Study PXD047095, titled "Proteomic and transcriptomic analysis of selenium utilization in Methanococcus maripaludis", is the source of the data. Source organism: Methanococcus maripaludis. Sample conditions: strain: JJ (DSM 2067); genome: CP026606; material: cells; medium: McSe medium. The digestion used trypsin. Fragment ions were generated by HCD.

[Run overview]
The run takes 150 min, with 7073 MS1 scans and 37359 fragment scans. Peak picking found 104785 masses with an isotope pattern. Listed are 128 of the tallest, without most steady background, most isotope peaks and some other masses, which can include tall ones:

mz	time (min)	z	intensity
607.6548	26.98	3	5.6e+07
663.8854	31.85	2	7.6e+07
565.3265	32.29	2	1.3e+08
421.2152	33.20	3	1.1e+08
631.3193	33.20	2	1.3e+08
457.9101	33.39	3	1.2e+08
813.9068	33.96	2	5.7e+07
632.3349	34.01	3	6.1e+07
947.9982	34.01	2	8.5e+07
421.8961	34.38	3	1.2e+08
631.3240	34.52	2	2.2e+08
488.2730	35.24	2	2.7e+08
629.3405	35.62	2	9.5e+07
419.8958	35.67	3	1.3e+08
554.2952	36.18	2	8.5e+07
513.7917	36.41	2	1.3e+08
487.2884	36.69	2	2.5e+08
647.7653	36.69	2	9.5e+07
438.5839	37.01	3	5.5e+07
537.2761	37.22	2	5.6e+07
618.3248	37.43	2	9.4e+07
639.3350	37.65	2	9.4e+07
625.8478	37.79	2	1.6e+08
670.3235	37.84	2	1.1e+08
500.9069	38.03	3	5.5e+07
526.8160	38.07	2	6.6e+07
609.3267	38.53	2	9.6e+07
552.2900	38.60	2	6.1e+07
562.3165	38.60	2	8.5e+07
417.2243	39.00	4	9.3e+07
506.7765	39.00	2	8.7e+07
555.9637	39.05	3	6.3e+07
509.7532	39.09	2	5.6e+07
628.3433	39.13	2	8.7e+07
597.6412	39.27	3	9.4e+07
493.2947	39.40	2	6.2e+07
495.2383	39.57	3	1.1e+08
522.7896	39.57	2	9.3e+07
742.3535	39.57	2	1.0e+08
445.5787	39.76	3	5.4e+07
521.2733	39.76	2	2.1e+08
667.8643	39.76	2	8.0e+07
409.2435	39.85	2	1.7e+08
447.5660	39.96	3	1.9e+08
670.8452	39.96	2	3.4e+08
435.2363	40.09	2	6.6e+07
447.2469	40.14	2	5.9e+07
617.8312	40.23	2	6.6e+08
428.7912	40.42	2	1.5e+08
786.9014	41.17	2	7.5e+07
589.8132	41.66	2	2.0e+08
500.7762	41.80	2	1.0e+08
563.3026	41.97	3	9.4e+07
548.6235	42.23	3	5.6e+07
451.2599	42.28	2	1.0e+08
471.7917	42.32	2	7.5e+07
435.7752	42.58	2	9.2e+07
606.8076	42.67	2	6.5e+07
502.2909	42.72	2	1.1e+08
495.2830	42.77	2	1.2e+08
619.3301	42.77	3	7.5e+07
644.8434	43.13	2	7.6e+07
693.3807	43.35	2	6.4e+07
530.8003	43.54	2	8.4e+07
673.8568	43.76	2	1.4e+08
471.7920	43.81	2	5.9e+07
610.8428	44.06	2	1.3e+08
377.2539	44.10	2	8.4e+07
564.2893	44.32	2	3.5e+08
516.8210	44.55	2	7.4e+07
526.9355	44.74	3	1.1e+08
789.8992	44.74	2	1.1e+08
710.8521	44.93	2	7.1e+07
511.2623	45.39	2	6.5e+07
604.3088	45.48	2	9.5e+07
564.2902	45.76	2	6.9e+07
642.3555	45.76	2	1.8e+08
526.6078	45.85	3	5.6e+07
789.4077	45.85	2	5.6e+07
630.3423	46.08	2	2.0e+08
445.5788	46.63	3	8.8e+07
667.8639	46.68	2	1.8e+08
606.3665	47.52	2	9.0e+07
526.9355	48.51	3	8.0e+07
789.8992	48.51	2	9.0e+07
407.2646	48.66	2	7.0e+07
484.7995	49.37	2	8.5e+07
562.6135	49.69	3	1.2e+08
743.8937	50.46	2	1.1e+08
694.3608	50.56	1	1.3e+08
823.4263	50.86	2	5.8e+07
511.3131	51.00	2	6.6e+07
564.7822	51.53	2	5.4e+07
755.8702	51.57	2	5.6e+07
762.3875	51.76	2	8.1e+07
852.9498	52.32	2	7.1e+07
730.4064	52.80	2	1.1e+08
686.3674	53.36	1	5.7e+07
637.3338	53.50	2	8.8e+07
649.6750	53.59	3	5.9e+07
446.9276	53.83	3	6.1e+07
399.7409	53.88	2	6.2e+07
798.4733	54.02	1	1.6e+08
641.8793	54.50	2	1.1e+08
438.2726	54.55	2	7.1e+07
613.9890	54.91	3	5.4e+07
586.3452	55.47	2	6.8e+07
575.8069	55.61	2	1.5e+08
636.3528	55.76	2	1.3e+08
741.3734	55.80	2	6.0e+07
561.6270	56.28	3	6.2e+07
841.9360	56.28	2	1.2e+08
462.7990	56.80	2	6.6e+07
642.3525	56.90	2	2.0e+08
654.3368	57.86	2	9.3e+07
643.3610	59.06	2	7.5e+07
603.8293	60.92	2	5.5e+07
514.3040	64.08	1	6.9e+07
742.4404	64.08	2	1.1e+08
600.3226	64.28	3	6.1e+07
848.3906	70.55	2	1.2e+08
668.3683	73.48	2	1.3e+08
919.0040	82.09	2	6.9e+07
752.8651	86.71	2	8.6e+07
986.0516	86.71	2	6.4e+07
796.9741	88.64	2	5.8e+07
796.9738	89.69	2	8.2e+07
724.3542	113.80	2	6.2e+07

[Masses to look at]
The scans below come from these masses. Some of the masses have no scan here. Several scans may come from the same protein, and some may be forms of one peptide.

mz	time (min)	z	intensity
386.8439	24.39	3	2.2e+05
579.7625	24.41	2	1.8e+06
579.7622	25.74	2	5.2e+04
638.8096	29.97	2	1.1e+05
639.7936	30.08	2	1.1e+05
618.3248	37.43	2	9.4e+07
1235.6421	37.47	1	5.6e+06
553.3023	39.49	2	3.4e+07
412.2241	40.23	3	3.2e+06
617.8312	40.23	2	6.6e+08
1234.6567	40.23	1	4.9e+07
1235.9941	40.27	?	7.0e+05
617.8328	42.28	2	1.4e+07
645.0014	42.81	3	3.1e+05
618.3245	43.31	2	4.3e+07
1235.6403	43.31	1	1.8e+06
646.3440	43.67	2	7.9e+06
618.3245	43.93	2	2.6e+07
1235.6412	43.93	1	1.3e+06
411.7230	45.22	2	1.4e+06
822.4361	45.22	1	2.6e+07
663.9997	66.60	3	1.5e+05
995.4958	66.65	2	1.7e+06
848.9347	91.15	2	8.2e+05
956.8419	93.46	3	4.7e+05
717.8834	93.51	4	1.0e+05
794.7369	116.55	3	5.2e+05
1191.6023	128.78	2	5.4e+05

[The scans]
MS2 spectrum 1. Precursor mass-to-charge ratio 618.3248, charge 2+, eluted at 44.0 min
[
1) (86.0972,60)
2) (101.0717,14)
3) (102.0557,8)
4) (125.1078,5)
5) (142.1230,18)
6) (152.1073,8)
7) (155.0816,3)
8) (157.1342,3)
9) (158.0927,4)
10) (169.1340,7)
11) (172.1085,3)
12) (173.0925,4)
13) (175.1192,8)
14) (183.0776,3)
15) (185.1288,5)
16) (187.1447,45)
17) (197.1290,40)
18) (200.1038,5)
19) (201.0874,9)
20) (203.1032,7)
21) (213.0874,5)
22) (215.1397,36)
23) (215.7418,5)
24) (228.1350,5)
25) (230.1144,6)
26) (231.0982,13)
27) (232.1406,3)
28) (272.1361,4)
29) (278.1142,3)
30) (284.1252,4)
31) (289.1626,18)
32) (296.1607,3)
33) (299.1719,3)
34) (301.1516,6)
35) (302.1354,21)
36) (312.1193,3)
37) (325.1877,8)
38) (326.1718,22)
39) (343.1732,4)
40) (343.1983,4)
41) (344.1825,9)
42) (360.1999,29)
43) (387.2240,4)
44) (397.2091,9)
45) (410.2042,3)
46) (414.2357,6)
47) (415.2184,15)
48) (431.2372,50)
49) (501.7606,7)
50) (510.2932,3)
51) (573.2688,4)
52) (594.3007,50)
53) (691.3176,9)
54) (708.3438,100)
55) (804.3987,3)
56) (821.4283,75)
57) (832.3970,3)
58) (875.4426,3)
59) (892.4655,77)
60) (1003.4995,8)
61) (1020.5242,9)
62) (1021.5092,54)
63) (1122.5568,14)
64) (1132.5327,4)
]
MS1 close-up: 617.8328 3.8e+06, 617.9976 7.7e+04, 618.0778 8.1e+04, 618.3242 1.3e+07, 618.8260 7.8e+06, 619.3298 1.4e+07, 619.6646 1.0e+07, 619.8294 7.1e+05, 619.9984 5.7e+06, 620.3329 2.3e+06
Peak assignments: 175.1192 y1 +R, 232.1406 y2 +G, 289.1626 y3 +G, 360.1999 y4 +A, 431.2372 y5 +A, 594.3007 y6 +Y, 708.3438 y7 +N, 821.4283 y8 +L, 892.4655 y9 +A, 1021.5092 y10 +Q(deam), 1122.5568 y11 +T, 215.1397 b2 +LT, 344.1825 b3 +Q(deam), 415.2184 b4 +A, 158.0927 y1-NH3, 272.1361 y3-NH3, 343.1732 y4-NH3, 691.3176 y7-NH3, 804.3987 y8-NH3, 875.4426 y9-NH3, 197.1290 b2-H2O, 326.1718 b3-H2O, 397.2091 b4-H2O, 510.2932 b5-H2O, 187.1447 a2, 387.2240 a4, 157.1342 internal AL-CO, 173.0925 internal Q(deam)A-CO, 185.1288 internal AL, 200.1038 internal AAG, 201.0874 internal Q(deam)A, 203.1032 internal TQ(deam)-CO, 213.0874 internal TQ(deam)-H2O, 228.1350 internal LN, 231.0982 internal TQ(deam), 278.1142 internal NY, 284.1252 internal TQ(deam)A-H2O, 299.1719 internal ALN, 302.1354 internal TQ(deam)A, 86.0972 imm(L/I)
Proposed sequence: LTQ(deam)ALNYAAGGR - 0.99

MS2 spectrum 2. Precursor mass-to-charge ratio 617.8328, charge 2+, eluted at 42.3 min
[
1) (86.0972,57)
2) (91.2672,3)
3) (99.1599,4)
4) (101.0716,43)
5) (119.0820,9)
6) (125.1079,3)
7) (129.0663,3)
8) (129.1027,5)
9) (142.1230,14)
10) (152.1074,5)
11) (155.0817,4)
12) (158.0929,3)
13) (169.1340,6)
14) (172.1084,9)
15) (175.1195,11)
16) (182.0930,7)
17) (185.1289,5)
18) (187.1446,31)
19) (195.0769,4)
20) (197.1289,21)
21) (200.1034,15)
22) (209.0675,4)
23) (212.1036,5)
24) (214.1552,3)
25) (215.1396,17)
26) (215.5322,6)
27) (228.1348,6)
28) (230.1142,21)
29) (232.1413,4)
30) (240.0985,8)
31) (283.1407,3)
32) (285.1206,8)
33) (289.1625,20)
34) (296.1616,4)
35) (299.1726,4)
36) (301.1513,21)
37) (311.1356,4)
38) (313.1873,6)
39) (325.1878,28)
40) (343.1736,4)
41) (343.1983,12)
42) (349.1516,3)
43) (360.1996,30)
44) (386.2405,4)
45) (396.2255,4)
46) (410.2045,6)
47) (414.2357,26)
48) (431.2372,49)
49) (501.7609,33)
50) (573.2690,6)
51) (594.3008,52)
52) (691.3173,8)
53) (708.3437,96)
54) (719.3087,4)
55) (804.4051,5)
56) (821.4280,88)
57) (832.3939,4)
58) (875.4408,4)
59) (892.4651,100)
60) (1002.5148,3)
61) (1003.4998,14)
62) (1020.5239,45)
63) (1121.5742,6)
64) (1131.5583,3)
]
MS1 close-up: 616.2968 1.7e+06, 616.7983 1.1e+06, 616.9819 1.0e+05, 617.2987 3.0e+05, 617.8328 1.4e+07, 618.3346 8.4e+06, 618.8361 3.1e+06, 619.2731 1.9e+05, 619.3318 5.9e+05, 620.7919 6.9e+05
Against scan 1, the neutral mass is about 0.98 Da lighter. Recurring here: that scan's y2, y3, y4, y5, y6, y7, y8 and y9. Moved by the same mass: scan 1's b3 to 343.1983, b4 to 414.2357, y10 to 1020.5239, y11 to 1121.5742.
Peak assignments: 175.1195 y1 +R, 232.1413 y2 +G, 289.1625 y3 +G, 360.1996 y4 +A, 431.2372 y5 +A, 594.3008 y6 +Y, 708.3437 y7 +N, 821.4280 y8 +L, 892.4651 y9 +A, 1020.5239 y10 +Q, 1121.5742 y11 +T, 215.1396 b2 +LT, 343.1983 b3 +Q, 414.2357 b4 +A, 158.0929 y1-NH3, 343.1736 y4-NH3, 691.3173 y7-NH3, 804.4051 y8-NH3, 875.4408 y9-NH3, 1003.4998 y10-NH3, 197.1289 b2-H2O, 325.1878 b3-H2O, 396.2255 b4-H2O, 187.1446 a2, 386.2405 a4, 129.0663 internal AG, 172.1084 internal QA-CO, 185.1289 internal AL, 200.1034 internal QA, 212.1036 internal TQ-H2O, 228.1348 internal LN, 230.1142 internal TQ, 283.1407 internal TQA-H2O, 299.1726 internal ALN, 301.1513 internal TQA, 313.1873 internal QAL, 349.1516 internal NYA, 86.0972 imm(L/I), 101.0716 imm(Q)
Proposed sequence: LTQALNYAAGGR - 0.99

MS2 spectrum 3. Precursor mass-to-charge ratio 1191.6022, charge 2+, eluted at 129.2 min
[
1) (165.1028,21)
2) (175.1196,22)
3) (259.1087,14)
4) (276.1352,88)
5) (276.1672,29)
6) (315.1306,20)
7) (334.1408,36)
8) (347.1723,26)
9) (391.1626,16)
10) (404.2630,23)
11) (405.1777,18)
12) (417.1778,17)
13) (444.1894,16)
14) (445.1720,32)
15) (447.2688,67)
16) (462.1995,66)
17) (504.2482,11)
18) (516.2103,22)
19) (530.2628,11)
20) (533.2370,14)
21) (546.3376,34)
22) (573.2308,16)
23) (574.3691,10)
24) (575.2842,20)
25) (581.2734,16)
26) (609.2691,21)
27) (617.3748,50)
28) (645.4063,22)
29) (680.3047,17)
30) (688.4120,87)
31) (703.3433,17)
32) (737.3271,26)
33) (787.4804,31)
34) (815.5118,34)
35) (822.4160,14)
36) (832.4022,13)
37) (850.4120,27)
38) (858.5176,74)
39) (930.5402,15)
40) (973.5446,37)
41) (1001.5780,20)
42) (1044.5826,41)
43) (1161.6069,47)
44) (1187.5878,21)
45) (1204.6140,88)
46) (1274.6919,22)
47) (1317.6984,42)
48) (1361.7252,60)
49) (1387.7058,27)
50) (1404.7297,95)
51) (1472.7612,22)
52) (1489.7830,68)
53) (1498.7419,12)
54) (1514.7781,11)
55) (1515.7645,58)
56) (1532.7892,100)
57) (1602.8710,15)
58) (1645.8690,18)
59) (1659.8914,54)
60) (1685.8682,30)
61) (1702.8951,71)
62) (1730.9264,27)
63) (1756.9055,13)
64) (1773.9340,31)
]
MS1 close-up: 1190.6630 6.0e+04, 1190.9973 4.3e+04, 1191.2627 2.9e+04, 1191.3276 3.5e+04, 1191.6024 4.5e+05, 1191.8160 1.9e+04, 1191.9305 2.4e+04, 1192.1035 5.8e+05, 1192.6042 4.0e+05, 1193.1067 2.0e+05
Peak assignments: 175.1196 y1 +R, 276.1672 y2 +T, 447.2688 y3 +K(carb), 546.3376 y4 +V, 617.3748 y5 +A, 688.4120 y6 +A, 787.4804 y7 +V, 858.5176 y8 +A, 973.5446 y9 +D, 1044.5826 y10 +A, 1204.6140 y11 +C(cam), 1317.6984 y12 +L, 1404.7297 y13 +S, 1532.7892 y14 +Q, 1645.8690 y15 +I, 1702.8951 y16 +G, 1773.9340 y17 +A, 276.1352 b2 +FQ, 347.1723 b3 +A, 462.1995 b4 +D, 609.2691 b5 +F, 680.3047 b6 +A, 737.3271 b7 +G, 850.4120 b8 +I, 1187.5878 y11-NH3, 1387.7058 y13-NH3, 1514.7781 y14-H2O, 1515.7645 y14-NH3, 1685.8682 y16-NH3, 1756.9055 y17-NH3, 259.1087 b2-NH3, 444.1894 b4-H2O, 445.1720 b4-NH3, 832.4022 b8-H2O, 581.2734 a5, 822.4160 a8, 315.1306 internal QAD, 334.1408 internal ADF, 391.1626 internal DFAG, 405.1777 internal ADFA
Proposed sequence: FQADFAGIQSLC(cam)ADAVAAVK(carb)TR - 0.90

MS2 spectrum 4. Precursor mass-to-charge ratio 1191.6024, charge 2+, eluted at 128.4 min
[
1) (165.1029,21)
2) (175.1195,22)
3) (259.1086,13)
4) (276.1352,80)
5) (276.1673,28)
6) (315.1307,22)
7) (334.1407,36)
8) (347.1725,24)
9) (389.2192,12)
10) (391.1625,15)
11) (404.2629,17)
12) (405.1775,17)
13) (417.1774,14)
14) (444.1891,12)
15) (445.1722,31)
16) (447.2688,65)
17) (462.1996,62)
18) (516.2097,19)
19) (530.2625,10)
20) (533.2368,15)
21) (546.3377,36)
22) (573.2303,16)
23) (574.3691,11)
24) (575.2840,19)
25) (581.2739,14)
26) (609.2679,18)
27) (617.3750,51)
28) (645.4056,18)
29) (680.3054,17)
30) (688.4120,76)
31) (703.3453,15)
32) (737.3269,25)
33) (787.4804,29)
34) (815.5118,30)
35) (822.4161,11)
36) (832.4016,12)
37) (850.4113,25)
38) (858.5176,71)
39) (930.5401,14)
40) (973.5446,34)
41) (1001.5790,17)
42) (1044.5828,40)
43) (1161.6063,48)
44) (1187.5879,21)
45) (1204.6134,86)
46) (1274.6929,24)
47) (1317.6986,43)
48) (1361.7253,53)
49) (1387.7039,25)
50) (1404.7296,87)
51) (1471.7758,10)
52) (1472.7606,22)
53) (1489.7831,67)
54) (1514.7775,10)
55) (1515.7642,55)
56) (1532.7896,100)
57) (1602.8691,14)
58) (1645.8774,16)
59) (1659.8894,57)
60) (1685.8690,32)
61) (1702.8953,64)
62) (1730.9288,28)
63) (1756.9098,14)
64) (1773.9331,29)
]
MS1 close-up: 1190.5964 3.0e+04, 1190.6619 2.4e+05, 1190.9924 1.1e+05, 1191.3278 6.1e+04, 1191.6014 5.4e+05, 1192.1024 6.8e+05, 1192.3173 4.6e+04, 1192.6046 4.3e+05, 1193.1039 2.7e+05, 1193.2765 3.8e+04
Same precursor as scan 3. Recurring here: that scan's y10, y11, y12, y13, y14, y15, y16 and y17.
Peak assignments: 175.1195 y1 +R, 276.1673 y2 +T, 447.2688 y3 +K(carb), 546.3377 y4 +V, 617.3750 y5 +A, 688.4120 y6 +A, 787.4804 y7 +V, 858.5176 y8 +A, 973.5446 y9 +D, 1044.5828 y10 +A, 1204.6134 y11 +C(cam), 1317.6986 y12 +L, 1404.7296 y13 +S, 1532.7896 y14 +Q, 1645.8774 y15 +I, 1702.8953 y16 +G, 1773.9331 y17 +A, 276.1352 b2 +FQ, 347.1725 b3 +A, 462.1996 b4 +D, 609.2679 b5 +F, 680.3054 b6 +A, 737.3269 b7 +G, 850.4113 b8 +I, 1187.5879 y11-NH3, 1387.7039 y13-NH3, 1514.7775 y14-H2O, 1515.7642 y14-NH3, 1685.8690 y16-NH3, 1756.9098 y17-NH3, 259.1086 b2-NH3, 444.1891 b4-H2O, 445.1722 b4-NH3, 832.4016 b8-H2O, 581.2739 a5, 822.4161 a8, 315.1307 internal QAD, 334.1407 internal ADF, 389.2192 internal FAGI, 391.1625 internal DFAG, 405.1775 internal ADFA
Proposed sequence: FQADFAGIQSLC(cam)ADAVAAVK(carb)TR - 0.90

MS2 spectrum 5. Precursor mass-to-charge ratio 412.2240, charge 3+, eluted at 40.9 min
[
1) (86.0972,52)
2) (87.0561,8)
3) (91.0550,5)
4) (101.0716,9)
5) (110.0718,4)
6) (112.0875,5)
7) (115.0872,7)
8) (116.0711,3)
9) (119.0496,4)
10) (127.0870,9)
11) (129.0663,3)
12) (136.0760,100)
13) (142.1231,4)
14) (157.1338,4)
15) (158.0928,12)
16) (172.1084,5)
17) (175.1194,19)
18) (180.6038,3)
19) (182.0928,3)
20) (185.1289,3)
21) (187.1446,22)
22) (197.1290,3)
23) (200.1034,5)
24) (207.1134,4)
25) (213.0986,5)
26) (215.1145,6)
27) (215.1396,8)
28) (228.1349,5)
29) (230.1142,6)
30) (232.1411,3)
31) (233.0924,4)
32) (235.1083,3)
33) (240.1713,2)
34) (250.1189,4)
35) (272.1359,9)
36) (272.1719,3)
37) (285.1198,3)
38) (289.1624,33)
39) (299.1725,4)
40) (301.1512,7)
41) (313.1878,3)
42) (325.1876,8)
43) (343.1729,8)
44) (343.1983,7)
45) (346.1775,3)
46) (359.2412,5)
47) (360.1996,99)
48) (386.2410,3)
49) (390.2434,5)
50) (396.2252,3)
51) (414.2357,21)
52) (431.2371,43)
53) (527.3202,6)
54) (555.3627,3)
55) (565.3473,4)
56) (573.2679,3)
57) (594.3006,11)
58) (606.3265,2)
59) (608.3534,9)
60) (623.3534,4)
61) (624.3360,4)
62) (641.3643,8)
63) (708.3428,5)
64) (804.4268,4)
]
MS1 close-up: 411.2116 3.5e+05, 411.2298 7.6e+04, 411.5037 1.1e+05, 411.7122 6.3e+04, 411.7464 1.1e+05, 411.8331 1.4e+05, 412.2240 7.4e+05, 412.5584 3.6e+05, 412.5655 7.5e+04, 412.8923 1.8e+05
The same neutral mass as scan 2, in a different charge state. Recurring here: that scan's b4, y1, y2, y3, y4, y5, y6 and y7.
Peak assignments: 175.1194 y1 +R, 232.1411 y2 +G, 289.1624 y3 +G, 360.1996 y4 +A, 180.6038 y4++, 431.2371 y5 +A, 594.3006 y6 +Y, 708.3428 y7 +N, 215.1396 b2 +LT, 343.1983 b3 +Q, 414.2357 b4 +A, 527.3202 b5 +L, 641.3643 b6 +N, 804.4268 b7 +Y, 158.0928 y1-NH3, 215.1145 y2-NH3, 272.1359 y3-NH3, 343.1729 y4-NH3, 197.1290 b2-H2O, 325.1876 b3-H2O, 396.2252 b4-H2O, 623.3534 b6-H2O, 624.3360 b6-NH3, 187.1446 a2, 386.2410 a4, 129.0663 internal AG, 157.1338 internal AL-CO, 172.1084 internal QA-CO, 185.1289 internal AL, 200.1034 internal QA, 207.1134 internal YA-CO, 228.1349 internal LN, 230.1142 internal TQ, 235.1083 internal YA, 299.1725 internal ALN, 301.1512 internal TQA, 313.1878 internal QAL, 86.0972 imm(L/I), 87.0561 imm(N), 101.0716 imm(Q), 112.0875 imm(R-NH3), 136.0760 imm(Y)
Proposed sequence: LTQALNYAAGGR - 0.99

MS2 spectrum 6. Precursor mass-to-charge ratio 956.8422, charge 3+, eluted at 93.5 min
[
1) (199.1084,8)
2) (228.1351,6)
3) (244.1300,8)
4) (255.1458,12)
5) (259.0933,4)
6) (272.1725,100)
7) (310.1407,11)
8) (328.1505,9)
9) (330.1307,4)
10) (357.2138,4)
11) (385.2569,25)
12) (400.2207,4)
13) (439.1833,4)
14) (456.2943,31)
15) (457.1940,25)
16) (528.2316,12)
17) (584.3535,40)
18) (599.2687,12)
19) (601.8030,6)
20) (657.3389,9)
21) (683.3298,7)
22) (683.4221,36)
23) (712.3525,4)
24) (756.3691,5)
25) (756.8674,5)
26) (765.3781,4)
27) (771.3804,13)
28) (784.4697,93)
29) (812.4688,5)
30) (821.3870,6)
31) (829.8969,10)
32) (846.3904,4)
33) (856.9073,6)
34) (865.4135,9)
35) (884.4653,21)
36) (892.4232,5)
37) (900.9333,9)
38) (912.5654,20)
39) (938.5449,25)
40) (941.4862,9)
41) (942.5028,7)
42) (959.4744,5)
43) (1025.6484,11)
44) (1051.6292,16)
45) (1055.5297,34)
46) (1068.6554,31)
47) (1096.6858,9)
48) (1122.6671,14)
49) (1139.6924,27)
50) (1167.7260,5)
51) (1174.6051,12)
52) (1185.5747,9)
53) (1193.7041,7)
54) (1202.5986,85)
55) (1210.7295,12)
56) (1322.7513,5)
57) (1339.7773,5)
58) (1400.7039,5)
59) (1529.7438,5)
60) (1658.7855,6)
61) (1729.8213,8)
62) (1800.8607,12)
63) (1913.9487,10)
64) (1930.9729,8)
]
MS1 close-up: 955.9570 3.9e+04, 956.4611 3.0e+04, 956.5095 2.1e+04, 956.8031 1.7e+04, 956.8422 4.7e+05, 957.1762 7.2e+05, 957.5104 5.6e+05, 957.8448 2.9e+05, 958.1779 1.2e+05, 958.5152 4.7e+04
Peak assignments: 272.1725 y2 +PR, 385.2569 y3 +I, 456.2943 y4 +A, 584.3535 y5 +Q, 683.4221 y6 +V, 784.4697 y7 +T, 1068.6554 y9 +IK(carb), 1139.6924 y10 +A, 1210.7295 y11 +A, 1339.7773 y12 +E, 244.1300 b3 +SGV, 357.2138 b4 +L, 657.3389 b6 +YH, 771.3804 b7 +N, 884.4653 b8 +L, 941.4862 b9 +G, 1055.5297 b10 +N, 1202.5986 b11 +F, 601.8030 b11++, 1400.7039 b13 +PT, 1529.7438 b14 +E, 765.3781 b14++, 1658.7855 b15 +E, 829.8969 b15++, 1729.8213 b16 +A, 865.4135 b16++, 1800.8607 b17 +A, 900.9333 b17++, 1913.9487 b18 +I, 255.1458 y2-NH3, 938.5449 y8-NH3, 1051.6292 y9-NH3, 1122.6671 y10-NH3, 1193.7041 y11-NH3, 1322.7513 y12-NH3, 1185.5747 b11-NH3, 756.3691 b14-H2O++, 756.8674 b14-NH3++, 821.3870 b15-NH3++, 856.9073 b16-NH3++, 892.4232 b17-NH3++, 1174.6051 a11, 199.1084 internal PT, 228.1351 internal NL, 259.0933 internal EE, 310.1407 internal PTE-H2O, 328.1505 internal PTE, 330.1307 internal EEA, 400.2207 internal TVQA, 457.1940 internal PTEE, 528.2316 internal PTEEA, 599.2687 internal PTEEAA
Proposed sequence: SGVLYHNLGNFPTEEAAIK(carb)TVQAIPR - 0.90

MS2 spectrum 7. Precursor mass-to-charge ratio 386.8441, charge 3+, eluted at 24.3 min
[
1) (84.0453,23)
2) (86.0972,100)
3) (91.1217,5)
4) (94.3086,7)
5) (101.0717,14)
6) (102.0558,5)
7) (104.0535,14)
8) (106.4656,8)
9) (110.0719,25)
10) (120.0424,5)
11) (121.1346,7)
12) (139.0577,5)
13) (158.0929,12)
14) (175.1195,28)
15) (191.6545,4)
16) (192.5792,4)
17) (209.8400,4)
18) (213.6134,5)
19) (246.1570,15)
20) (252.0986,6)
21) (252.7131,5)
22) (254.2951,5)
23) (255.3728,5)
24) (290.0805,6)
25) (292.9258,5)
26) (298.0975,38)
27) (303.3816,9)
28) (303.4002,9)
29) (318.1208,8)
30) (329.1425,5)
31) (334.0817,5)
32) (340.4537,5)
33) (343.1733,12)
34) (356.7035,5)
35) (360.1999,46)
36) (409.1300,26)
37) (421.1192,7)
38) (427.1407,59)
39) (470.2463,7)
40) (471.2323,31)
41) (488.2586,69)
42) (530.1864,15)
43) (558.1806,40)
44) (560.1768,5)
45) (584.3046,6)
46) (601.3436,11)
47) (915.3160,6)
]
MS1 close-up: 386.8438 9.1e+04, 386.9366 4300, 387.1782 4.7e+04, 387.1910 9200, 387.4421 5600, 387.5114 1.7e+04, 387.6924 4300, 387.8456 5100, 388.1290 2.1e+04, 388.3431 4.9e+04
Peak assignments: 175.1195 y1 +R, 246.1570 y2 +A, 360.1999 y3 +N, 488.2586 y4 +Q, 601.3436 y5 +I, 298.0975 b2 +HC(cam), 427.1407 b3 +E, 558.1806 b4 +M, 158.0929 y1-NH3, 343.1733 y3-NH3, 470.2463 y4-H2O, 471.2323 y4-NH3, 409.1300 b3-H2O, 530.1864 a4, 290.0805 internal C(cam)E, 421.1192 internal C(cam)EM, 84.0453 imm(E-H2O), 86.0972 imm(L/I), 101.0717 imm(Q), 102.0558 imm(E), 104.0535 imm(M), 110.0719 imm(H)
Proposed sequence: HC(cam)EMIQNAR - 0.99

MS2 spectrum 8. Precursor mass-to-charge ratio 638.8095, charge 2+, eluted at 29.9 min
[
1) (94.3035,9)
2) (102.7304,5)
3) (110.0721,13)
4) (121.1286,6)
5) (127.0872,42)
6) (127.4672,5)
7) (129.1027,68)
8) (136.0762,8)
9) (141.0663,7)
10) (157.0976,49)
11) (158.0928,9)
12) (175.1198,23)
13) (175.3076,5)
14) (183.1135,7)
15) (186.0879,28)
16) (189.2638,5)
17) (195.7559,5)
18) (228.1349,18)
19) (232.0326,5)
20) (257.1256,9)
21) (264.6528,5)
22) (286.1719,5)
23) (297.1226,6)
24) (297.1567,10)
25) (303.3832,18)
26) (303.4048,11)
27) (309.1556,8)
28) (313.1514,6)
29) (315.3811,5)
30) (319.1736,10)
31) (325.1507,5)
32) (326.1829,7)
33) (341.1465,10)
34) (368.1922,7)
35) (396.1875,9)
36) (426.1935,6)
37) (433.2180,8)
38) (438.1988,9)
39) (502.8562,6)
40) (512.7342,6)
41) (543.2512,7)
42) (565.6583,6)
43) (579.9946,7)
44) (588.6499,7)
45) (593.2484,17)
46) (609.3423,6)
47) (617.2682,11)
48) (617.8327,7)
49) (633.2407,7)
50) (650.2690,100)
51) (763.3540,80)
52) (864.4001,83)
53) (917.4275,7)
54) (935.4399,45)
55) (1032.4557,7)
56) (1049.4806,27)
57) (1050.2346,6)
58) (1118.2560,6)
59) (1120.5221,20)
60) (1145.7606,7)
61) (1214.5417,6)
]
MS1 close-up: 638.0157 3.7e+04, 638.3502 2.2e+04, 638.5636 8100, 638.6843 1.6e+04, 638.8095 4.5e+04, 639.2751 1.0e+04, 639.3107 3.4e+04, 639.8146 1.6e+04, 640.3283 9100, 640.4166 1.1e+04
Peak assignments: 175.1198 y1 +R, 319.1736 y3 +GS, 433.2180 y4 +N, 593.2484 y5 +C(cam), 650.2690 y6 +G, 763.3540 y7 +L, 864.4001 y8 +T, 935.4399 y9 +A, 1049.4806 y10 +N, 1120.5221 y11 +A, 157.0976 b2 +GV, 228.1349 b3 +A, 158.0928 y1-NH3, 633.2407 y6-NH3, 917.4275 y9-H2O, 1032.4557 y10-NH3, 325.1507 b4-NH3, 396.1875 b5-NH3, 609.3423 b7-H2O, 129.1027 a2, 186.0879 internal AN, 257.1256 internal ANA
Proposed sequence: GVANATLGC(cam)NGSR - 0.99

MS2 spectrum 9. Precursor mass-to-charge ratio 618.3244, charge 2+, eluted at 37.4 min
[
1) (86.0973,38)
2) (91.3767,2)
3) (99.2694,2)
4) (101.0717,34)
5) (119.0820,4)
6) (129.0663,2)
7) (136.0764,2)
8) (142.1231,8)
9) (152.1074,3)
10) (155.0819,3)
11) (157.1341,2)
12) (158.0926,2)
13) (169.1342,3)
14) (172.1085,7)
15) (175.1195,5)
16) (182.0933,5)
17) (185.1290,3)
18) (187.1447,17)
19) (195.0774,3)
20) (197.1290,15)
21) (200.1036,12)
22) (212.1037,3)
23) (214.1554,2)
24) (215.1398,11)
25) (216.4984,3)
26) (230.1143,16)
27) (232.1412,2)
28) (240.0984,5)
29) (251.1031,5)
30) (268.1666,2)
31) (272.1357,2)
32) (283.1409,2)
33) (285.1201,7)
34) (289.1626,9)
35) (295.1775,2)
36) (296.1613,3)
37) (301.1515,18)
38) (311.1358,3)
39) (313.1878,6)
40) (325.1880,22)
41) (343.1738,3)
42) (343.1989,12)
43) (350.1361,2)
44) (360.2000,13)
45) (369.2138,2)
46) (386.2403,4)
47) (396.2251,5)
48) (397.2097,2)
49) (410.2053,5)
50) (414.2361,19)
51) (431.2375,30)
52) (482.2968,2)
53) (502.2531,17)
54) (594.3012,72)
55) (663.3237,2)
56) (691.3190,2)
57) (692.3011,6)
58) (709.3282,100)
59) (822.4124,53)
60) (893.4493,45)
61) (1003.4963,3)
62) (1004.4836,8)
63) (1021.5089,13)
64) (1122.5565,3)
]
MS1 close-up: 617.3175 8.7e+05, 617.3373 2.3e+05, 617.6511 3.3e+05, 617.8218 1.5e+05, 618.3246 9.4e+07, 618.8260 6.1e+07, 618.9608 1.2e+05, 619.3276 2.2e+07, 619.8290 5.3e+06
Same precursor as scan 1, but 7 min earlier. A modification may sit on another residue here, which would move the fragments between the two sites. Shared peaks include scan 1's y1, y2, y3, y4, y5, y6, y10 and y11.
Peak assignments: 175.1195 y1 +R, 232.1412 y2 +G, 289.1626 y3 +G, 360.2000 y4 +A, 431.2375 y5 +A, 594.3012 y6 +Y, 709.3282 y7 +N(deam), 822.4124 y8 +L, 893.4493 y9 +A, 1021.5089 y10 +Q, 1122.5565 y11 +T, 215.1398 b2 +LT, 343.1989 b3 +Q, 414.2361 b4 +A, 158.0926 y1-NH3, 272.1357 y3-NH3, 343.1738 y4-NH3, 692.3011 y7-NH3, 1004.4836 y10-NH3, 197.1290 b2-H2O, 325.1880 b3-H2O, 396.2251 b4-H2O, 397.2097 b4-NH3, 187.1447 a2, 386.2403 a4, 129.0663 internal AG, 157.1341 internal AL-CO, 172.1085 internal QA-CO, 185.1290 internal AL, 200.1036 internal QA, 212.1037 internal TQ-H2O, 230.1143 internal TQ, 283.1409 internal TQA-H2O, 301.1515 internal TQA, 313.1878 internal QAL, 350.1361 internal N(deam)YA, 86.0973 imm(L/I), 101.0717 imm(Q), 136.0764 imm(Y)
Proposed sequence: LTQALN(deam)YAAGGR - 0.99

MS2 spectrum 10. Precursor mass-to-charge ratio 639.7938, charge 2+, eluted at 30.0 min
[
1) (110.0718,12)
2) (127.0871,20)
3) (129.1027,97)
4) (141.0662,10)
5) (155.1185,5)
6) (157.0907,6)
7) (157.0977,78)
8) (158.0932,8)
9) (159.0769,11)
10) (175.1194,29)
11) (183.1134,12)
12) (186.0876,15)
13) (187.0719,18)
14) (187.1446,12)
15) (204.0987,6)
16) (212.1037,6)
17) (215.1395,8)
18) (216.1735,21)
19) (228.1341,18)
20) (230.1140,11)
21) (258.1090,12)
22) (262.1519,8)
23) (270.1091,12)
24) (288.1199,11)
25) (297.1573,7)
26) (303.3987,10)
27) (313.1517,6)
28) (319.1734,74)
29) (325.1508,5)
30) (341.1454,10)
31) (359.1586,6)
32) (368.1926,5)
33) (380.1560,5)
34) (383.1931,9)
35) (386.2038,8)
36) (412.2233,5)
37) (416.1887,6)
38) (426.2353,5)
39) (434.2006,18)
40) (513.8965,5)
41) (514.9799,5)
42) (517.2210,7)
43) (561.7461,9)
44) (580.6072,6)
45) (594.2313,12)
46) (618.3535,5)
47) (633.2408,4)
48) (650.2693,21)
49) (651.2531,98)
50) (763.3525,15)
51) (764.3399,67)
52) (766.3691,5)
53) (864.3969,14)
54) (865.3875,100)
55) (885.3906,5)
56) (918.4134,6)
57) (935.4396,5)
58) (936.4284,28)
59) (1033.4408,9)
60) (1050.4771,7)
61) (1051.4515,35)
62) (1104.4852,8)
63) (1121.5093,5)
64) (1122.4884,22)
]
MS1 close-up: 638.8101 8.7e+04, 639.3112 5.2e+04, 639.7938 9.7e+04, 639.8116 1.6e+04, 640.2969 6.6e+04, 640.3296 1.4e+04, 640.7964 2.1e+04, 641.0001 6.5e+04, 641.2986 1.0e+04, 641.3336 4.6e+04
Against scan 8, the neutral mass is about 1.97 Da heavier. Shared peaks include scan 8's b2, b3, y1 and y3. Shifted by that mass: scan 8's y10 to 1051.4515, y11 to 1122.4884.
Peak assignments: 175.1194 y1 +R, 262.1519 y2 +S, 319.1734 y3 +G, 434.2006 y4 +N(deam), 594.2313 y5 +C(cam), 651.2531 y6 +G, 764.3399 y7 +L, 865.3875 y8 +T, 936.4284 y9 +A, 1051.4515 y10 +N(deam), 1122.4884 y11 +A, 561.7461 y11++, 157.0977 b2 +GV, 228.1341 b3 +A, 158.0932 y1-NH3, 416.1887 y4-H2O, 633.2408 y6-H2O, 918.4134 y9-H2O, 1033.4408 y10-H2O, 517.2210 y10-H2O++, 1104.4852 y11-H2O, 325.1508 b4-H2O, 129.1027 a2, 159.0769 internal AN(deam)-CO, 187.0719 internal AN(deam), 187.1446 internal TL-CO, 215.1395 internal TL, 258.1090 internal AN(deam)A, 270.1091 internal N(deam)AT-H2O, 288.1199 internal N(deam)AT, 359.1586 internal AN(deam)AT
Proposed sequence: GVAN(deam)ATLGC(cam)N(deam)GSR - 0.99

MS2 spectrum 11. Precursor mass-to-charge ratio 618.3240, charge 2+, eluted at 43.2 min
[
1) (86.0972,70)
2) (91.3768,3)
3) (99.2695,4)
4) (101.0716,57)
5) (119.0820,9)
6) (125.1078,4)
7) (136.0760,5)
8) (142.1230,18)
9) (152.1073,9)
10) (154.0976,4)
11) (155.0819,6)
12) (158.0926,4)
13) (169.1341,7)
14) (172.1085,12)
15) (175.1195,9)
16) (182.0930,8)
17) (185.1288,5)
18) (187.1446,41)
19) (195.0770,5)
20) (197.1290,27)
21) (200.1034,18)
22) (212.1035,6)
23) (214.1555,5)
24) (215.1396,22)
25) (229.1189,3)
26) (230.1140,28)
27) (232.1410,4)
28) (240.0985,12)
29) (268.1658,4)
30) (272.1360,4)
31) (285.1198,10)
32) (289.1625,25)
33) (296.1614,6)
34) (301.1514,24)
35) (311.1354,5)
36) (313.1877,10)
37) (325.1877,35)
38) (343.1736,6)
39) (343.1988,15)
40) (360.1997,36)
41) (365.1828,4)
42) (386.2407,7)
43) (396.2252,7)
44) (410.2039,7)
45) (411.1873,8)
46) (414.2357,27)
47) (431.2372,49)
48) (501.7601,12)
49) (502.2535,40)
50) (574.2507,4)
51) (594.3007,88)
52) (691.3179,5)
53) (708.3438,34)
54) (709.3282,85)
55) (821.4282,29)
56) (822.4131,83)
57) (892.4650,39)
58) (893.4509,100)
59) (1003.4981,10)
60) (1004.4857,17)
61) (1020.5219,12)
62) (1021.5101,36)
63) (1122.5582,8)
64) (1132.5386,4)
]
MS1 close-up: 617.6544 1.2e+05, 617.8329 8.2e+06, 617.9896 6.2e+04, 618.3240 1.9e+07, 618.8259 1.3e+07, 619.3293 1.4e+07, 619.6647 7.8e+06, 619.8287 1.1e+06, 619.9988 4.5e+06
The same precursor as scan 9, but 6 min later. The peaks in common include scan 9's y4, y5, y6, y7, y8, y9, y10 and y11.
Peak assignments: 175.1195 y1 +R, 232.1410 y2 +G, 289.1625 y3 +G, 360.1997 y4 +A, 431.2372 y5 +A, 594.3007 y6 +Y, 709.3282 y7 +N(deam), 822.4131 y8 +L, 893.4509 y9 +A, 1021.5101 y10 +Q, 1122.5582 y11 +T, 215.1396 b2 +LT, 343.1988 b3 +Q, 414.2357 b4 +A, 158.0926 y1-NH3, 272.1360 y3-NH3, 343.1736 y4-NH3, 197.1290 b2-H2O, 325.1877 b3-H2O, 396.2252 b4-H2O, 187.1446 a2, 386.2407 a4, 172.1085 internal QA-CO, 185.1288 internal AL, 200.1034 internal QA, 212.1035 internal TQ-H2O, 229.1189 internal LN(deam), 230.1140 internal TQ, 301.1514 internal TQA, 313.1877 internal QAL, 86.0972 imm(L/I), 101.0716 imm(Q), 136.0760 imm(Y)
Proposed sequence: LTQALN(deam)YAAGGR - 0.98

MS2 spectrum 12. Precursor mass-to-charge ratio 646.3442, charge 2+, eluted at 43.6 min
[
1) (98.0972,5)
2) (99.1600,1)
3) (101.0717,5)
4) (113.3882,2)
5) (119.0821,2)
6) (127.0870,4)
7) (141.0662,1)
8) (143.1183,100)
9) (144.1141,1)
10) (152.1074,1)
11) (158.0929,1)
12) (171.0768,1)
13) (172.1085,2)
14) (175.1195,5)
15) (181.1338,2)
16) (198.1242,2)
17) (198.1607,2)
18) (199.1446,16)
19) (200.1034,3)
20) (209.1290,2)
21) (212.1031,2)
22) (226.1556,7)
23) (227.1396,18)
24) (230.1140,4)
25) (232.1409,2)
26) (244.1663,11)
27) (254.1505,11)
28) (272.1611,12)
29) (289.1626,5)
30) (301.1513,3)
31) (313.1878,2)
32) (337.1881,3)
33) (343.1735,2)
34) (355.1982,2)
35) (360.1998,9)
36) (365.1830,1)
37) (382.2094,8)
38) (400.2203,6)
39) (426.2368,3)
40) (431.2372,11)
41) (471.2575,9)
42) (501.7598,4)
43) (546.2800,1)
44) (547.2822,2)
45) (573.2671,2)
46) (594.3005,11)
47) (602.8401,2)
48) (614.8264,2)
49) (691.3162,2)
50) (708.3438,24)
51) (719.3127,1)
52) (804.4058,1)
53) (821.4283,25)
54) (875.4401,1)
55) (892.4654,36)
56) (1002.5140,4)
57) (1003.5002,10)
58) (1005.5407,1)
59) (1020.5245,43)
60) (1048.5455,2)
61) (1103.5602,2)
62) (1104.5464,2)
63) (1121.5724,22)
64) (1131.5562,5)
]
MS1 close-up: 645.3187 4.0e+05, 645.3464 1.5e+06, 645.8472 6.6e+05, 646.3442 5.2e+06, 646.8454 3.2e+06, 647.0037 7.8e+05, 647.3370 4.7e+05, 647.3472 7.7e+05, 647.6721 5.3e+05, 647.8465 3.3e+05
Against scan 2, the neutral mass is about 57.02 Da heavier. Recurring here: scan 2's y4, y5, y6, y7, y8, y9, y10 and y11. Shifted by that mass: scan 2's b2 to 272.1611, b3 to 400.2203, b4 to 471.2575.
Peak assignments: 175.1195 y1 +R, 232.1409 y2 +G, 289.1626 y3 +G, 360.1998 y4 +A, 431.2372 y5 +A, 594.3005 y6 +Y, 708.3438 y7 +N, 821.4283 y8 +L, 892.4654 y9 +A, 1020.5245 y10 +Q, 1121.5724 y11 +T, 272.1611 b2 +(cam)-LT, 400.2203 b3 +Q, 471.2575 b4 +A, 158.0929 y1-NH3, 343.1735 y4-NH3, 691.3162 y7-NH3, 804.4058 y8-NH3, 875.4401 y9-NH3, 1003.5002 y10-NH3, 1103.5602 y11-H2O, 1104.5464 y11-NH3, 254.1505 b2-H2O, 382.2094 b3-H2O, 143.1183 a1, 244.1663 a2, 172.1085 internal QA-CO, 200.1034 internal QA, 212.1031 internal TQ-H2O, 230.1140 internal TQ, 301.1513 internal TQA, 313.1878 internal QAL, 101.0717 imm(Q)
Proposed sequence: (cam)-LTQALNYAAGGR - 0.80

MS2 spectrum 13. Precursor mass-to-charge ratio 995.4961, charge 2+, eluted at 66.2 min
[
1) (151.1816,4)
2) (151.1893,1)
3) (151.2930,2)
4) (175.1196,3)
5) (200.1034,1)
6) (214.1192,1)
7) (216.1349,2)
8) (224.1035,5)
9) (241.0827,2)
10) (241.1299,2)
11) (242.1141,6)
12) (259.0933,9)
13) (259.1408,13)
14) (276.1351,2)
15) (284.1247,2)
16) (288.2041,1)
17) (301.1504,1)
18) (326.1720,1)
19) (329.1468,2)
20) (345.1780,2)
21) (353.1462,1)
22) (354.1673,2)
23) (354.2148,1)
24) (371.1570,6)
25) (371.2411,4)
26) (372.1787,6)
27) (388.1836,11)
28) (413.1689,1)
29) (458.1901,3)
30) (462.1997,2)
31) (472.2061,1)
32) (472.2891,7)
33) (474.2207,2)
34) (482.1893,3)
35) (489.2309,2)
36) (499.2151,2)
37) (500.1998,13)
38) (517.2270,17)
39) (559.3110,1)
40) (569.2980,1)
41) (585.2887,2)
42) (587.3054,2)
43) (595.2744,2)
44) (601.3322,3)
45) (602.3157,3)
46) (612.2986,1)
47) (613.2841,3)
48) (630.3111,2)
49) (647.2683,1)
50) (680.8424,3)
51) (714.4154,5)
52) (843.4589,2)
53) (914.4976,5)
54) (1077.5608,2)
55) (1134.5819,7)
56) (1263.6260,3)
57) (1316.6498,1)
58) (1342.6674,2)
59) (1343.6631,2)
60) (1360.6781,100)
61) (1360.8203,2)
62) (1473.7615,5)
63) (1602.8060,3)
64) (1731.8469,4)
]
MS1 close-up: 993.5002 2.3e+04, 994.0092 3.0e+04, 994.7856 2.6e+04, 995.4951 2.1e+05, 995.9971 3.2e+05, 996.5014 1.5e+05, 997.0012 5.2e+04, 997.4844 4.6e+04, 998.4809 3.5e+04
Peak assignments: 175.1196 y1 +R, 371.2411 y3 +PV, 472.2891 y4 +T, 601.3322 y5 +E, 714.4154 y6 +I, 843.4589 y7 +E, 914.4976 y8 +A, 1077.5608 y9 +Y, 1134.5819 y10 +G, 1263.6260 y11 +E, 1360.6781 y12 +P, 680.8424 y12++, 1473.7615 y13 +I, 1602.8060 y14 +E, 1731.8469 y15 +E, 259.1408 b2 +SK(carb), 388.1836 b3 +E, 517.2270 b4 +E, 630.3111 b5 +I, 354.2148 y3-NH3, 1342.6674 y12-H2O, 1343.6631 y12-NH3, 241.1299 b2-H2O, 242.1141 b2-NH3, 371.1570 b3-NH3, 499.2151 b4-H2O, 500.1998 b4-NH3, 612.2986 b5-H2O, 613.2841 b5-NH3, 489.2309 a4, 602.3157 a5, 241.0827 internal EE-H2O, 259.0933 internal EE, 284.1247 internal PEG, 301.1504 internal K(carb)E, 354.1673 internal EEI-H2O, 372.1787 internal EEI, 647.2683 internal PEGYAE
Proposed sequence: SK(carb)EEIPEGYAEIETPVR - 0.85

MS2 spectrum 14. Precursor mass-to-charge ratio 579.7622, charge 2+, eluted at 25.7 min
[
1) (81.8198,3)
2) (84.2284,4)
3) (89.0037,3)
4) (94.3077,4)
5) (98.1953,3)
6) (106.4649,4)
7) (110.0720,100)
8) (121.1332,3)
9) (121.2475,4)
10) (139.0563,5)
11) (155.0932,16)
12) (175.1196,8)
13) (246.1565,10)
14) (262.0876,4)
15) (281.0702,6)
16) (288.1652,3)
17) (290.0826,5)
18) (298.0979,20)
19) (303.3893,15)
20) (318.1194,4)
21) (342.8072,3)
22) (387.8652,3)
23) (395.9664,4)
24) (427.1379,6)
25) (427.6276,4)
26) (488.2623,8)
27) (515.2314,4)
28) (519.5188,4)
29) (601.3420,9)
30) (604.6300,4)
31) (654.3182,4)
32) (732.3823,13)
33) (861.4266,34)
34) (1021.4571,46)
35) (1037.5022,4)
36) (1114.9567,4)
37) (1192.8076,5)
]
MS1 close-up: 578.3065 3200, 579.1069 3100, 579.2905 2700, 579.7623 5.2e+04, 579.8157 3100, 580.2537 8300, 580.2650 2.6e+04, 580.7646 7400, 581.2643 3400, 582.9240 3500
The same neutral mass as scan 7, at another charge. The peaks in common include that scan's b2, b3, y1, y2, y4 and y5.
Peak assignments: 175.1196 y1 +R, 246.1565 y2 +A, 488.2623 y4 +QN, 601.3420 y5 +I, 732.3823 y6 +M, 861.4266 y7 +E, 1021.4571 y8 +C(cam), 298.0979 b2 +HC(cam), 427.1379 b3 +E, 262.0876 internal C(cam)E-CO, 290.0826 internal C(cam)E, 110.0720 imm(H)
Proposed sequence: HC(cam)EMIQNAR - 0.99

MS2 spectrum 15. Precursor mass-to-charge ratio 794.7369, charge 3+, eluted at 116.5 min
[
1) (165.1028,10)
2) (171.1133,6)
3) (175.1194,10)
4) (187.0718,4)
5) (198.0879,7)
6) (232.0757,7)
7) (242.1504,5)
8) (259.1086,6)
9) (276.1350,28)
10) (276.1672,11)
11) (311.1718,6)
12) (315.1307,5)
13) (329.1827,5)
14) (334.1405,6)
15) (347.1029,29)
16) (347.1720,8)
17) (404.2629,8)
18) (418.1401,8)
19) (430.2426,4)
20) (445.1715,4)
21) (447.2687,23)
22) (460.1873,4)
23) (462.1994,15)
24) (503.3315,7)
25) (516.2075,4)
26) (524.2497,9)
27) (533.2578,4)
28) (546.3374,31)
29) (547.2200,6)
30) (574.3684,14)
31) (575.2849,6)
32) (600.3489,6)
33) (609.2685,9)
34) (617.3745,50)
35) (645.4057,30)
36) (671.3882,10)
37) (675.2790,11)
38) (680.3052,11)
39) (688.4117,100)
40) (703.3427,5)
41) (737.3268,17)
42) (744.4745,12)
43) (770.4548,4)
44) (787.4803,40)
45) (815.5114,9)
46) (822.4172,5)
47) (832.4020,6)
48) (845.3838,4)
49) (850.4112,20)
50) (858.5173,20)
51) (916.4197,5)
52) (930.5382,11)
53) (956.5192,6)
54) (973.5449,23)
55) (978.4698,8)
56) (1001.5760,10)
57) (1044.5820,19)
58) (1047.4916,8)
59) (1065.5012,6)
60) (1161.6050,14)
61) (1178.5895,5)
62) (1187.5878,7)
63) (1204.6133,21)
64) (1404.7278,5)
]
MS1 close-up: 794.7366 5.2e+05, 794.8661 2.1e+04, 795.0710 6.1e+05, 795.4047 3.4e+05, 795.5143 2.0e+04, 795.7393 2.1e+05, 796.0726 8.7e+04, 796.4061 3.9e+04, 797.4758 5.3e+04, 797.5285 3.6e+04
Same neutral mass as scan 3, at another charge, but 13 min earlier. Recurring here: scan 3's y5, y6, y7, y8, y9, y10, y11 and y13.
Peak assignments: 175.1194 y1 +R, 276.1672 y2 +T, 447.2687 y3 +K(carb), 546.3374 y4 +V, 617.3745 y5 +A, 688.4117 y6 +A, 787.4803 y7 +V, 858.5173 y8 +A, 973.5449 y9 +D, 1044.5820 y10 +A, 1204.6133 y11 +C(cam), 1404.7278 y13 +SL, 276.1350 b2 +FQ, 347.1720 b3 +A, 462.1994 b4 +D, 609.2685 b5 +F, 680.3052 b6 +A, 737.3268 b7 +G, 850.4112 b8 +I, 978.4698 b9 +Q, 1065.5012 b10 +S, 1178.5895 b11 +L, 430.2426 y3-NH3, 600.3489 y5-NH3, 671.3882 y6-NH3, 770.4548 y7-NH3, 956.5192 y9-NH3, 1187.5878 y11-NH3, 259.1086 b2-NH3, 445.1715 b4-NH3, 832.4020 b8-H2O, 1047.4916 b10-H2O, 822.4172 a8, 171.1133 internal GI, 187.0718 internal AD, 232.0757 internal C(cam)A, 242.1504 internal IQ, 311.1718 internal IQS-H2O, 315.1307 internal QAD, 329.1827 internal IQS, 334.1405 internal ADF, 347.1029 internal C(cam)AD, 418.1401 internal C(cam)ADA, 460.1873 internal LC(cam)AD
Proposed sequence: FQADFAGIQSLC(cam)ADAVAAVK(carb)TR - 0.90

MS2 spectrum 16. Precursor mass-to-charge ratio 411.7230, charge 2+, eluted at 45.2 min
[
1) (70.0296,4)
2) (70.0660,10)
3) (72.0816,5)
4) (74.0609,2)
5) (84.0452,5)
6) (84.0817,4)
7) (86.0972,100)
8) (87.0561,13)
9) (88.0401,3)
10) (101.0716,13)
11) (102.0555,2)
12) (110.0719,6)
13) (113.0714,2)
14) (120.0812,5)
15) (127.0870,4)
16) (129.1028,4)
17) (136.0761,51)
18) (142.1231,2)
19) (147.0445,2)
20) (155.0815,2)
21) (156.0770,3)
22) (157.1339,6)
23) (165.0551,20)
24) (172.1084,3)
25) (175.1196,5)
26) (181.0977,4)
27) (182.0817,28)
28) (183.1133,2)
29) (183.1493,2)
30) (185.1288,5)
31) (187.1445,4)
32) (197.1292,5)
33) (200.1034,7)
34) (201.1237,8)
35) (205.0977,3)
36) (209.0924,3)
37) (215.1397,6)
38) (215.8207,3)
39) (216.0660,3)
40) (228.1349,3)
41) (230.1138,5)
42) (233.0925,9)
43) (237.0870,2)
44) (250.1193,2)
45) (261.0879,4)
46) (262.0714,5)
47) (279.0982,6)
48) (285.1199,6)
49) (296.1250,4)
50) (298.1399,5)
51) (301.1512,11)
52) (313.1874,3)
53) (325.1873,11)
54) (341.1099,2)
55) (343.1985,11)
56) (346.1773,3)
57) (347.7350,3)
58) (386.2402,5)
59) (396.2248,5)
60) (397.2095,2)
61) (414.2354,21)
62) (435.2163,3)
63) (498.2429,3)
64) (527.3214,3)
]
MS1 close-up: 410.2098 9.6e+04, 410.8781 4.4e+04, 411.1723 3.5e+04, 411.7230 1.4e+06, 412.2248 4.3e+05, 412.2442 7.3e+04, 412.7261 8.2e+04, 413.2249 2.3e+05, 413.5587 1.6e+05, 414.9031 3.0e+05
Against scan 5, the neutral mass is about 412.22 Da lighter. The peaks in common include scan 5's b2, b3, b4 and b5. Shifted by that mass: scan 5's y6 to 182.0817 (y1 here), y7 to 296.1250 (y2 here).
Peak assignments: 182.0817 y1 +Y, 296.1250 y2 +N, 215.1397 b2 +LT, 343.1985 b3 +Q, 414.2354 b4 +A, 527.3214 b5 +L, 279.0982 y2-NH3, 197.1292 b2-H2O, 325.1873 b3-H2O, 396.2248 b4-H2O, 397.2095 b4-NH3, 187.1445 a2, 386.2402 a4, 157.1339 internal AL-CO, 172.1084 internal QA-CO, 185.1288 internal AL, 200.1034 internal QA, 228.1349 internal LN, 230.1138 internal TQ, 301.1512 internal TQA, 313.1874 internal QAL, 74.0609 imm(T), 84.0452 imm(Q-NH3), 86.0972 imm(L/I), 87.0561 imm(N), 101.0716 imm(Q), 136.0761 imm(Y)
Proposed sequence: LTQALNY - 0.95

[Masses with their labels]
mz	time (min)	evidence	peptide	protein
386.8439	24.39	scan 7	HC(cam)EMIQNAR	Uncharacterized protein (DUF169 family) (A0A2L1CB44)
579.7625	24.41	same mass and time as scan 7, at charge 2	HC(cam)EMIQNAR	Uncharacterized protein (DUF169 family) (A0A2L1CB44)
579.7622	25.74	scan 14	HC(cam)EMIQNAR	Uncharacterized protein (DUF169 family) (A0A2L1CB44)
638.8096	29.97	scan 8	GVANATLGC(cam)NGSR	Uncharacterized protein (DUF169 family) (A0A2L1CB44)
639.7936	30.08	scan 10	GVAN(deam)ATLGC(cam)N(deam)GSR	Uncharacterized protein (DUF169 family) (A0A2L1CB44)
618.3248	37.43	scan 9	LTQALN(deam)YAAGGR	Uncharacterized protein (DUF169 family) (A0A2L1CB44)
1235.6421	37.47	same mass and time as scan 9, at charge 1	LTQALN(deam)YAAGGR	Uncharacterized protein (DUF169 family) (A0A2L1CB44)
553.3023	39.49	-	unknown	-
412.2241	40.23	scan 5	LTQALNYAAGGR	Uncharacterized protein (DUF169 family) (A0A2L1CB44)
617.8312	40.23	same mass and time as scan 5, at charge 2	LTQALNYAAGGR	Uncharacterized protein (DUF169 family) (A0A2L1CB44)
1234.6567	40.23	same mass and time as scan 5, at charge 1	LTQALNYAAGGR	Uncharacterized protein (DUF169 family) (A0A2L1CB44)
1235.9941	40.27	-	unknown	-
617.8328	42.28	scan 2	LTQALNYAAGGR	Uncharacterized protein (DUF169 family) (A0A2L1CB44)
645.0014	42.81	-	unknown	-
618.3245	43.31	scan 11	LTQALN(deam)YAAGGR	Uncharacterized protein (DUF169 family) (A0A2L1CB44)
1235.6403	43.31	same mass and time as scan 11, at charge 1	LTQALN(deam)YAAGGR	Uncharacterized protein (DUF169 family) (A0A2L1CB44)
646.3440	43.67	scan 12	(cam)-LTQALNYAAGGR (uncertain)	Uncharacterized protein (DUF169 family) (A0A2L1CB44), if the peptide is right
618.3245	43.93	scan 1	LTQ(deam)ALNYAAGGR	Uncharacterized protein (DUF169 family) (A0A2L1CB44)
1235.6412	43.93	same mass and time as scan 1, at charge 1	LTQ(deam)ALNYAAGGR	Uncharacterized protein (DUF169 family) (A0A2L1CB44)
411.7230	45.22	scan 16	LTQALNY	Uncharacterized protein (DUF169 family) (A0A2L1CB44)
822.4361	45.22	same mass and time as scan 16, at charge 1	LTQALNY	Uncharacterized protein (DUF169 family) (A0A2L1CB44)
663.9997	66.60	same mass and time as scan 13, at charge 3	SK(carb)EEIPEGYAEIETPVR	Uncharacterized protein (DUF169 family) (A0A2L1CB44)
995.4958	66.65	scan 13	SK(carb)EEIPEGYAEIETPVR	Uncharacterized protein (DUF169 family) (A0A2L1CB44)
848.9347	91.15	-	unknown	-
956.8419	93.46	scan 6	SGVLYHNLGNFPTEEAAIK(carb)TVQAIPR	Uncharacterized protein (DUF169 family) (A0A2L1CB44)
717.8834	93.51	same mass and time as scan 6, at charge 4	SGVLYHNLGNFPTEEAAIK(carb)TVQAIPR	Uncharacterized protein (DUF169 family) (A0A2L1CB44)
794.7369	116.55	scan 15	FQADFAGIQSLC(cam)ADAVAAVK(carb)TR	Uncharacterized protein (DUF169 family) (A0A2L1CB44)
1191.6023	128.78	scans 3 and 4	FQADFAGIQSLC(cam)ADAVAAVK(carb)TR	Uncharacterized protein (DUF169 family) (A0A2L1CB44)

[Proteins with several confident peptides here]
- Scans 1, 2, 3, 4, 5, 6, 7, 8, 9, 10, 11, 13, 14, 15 and 16: 7 peptides of Uncharacterized protein (DUF169 family) (HNP85_001352, A0A2L1CB44). These scans cover residues 31-56, 90-115 and 150-196 of its 230 residues. Scan 12 may belong here too.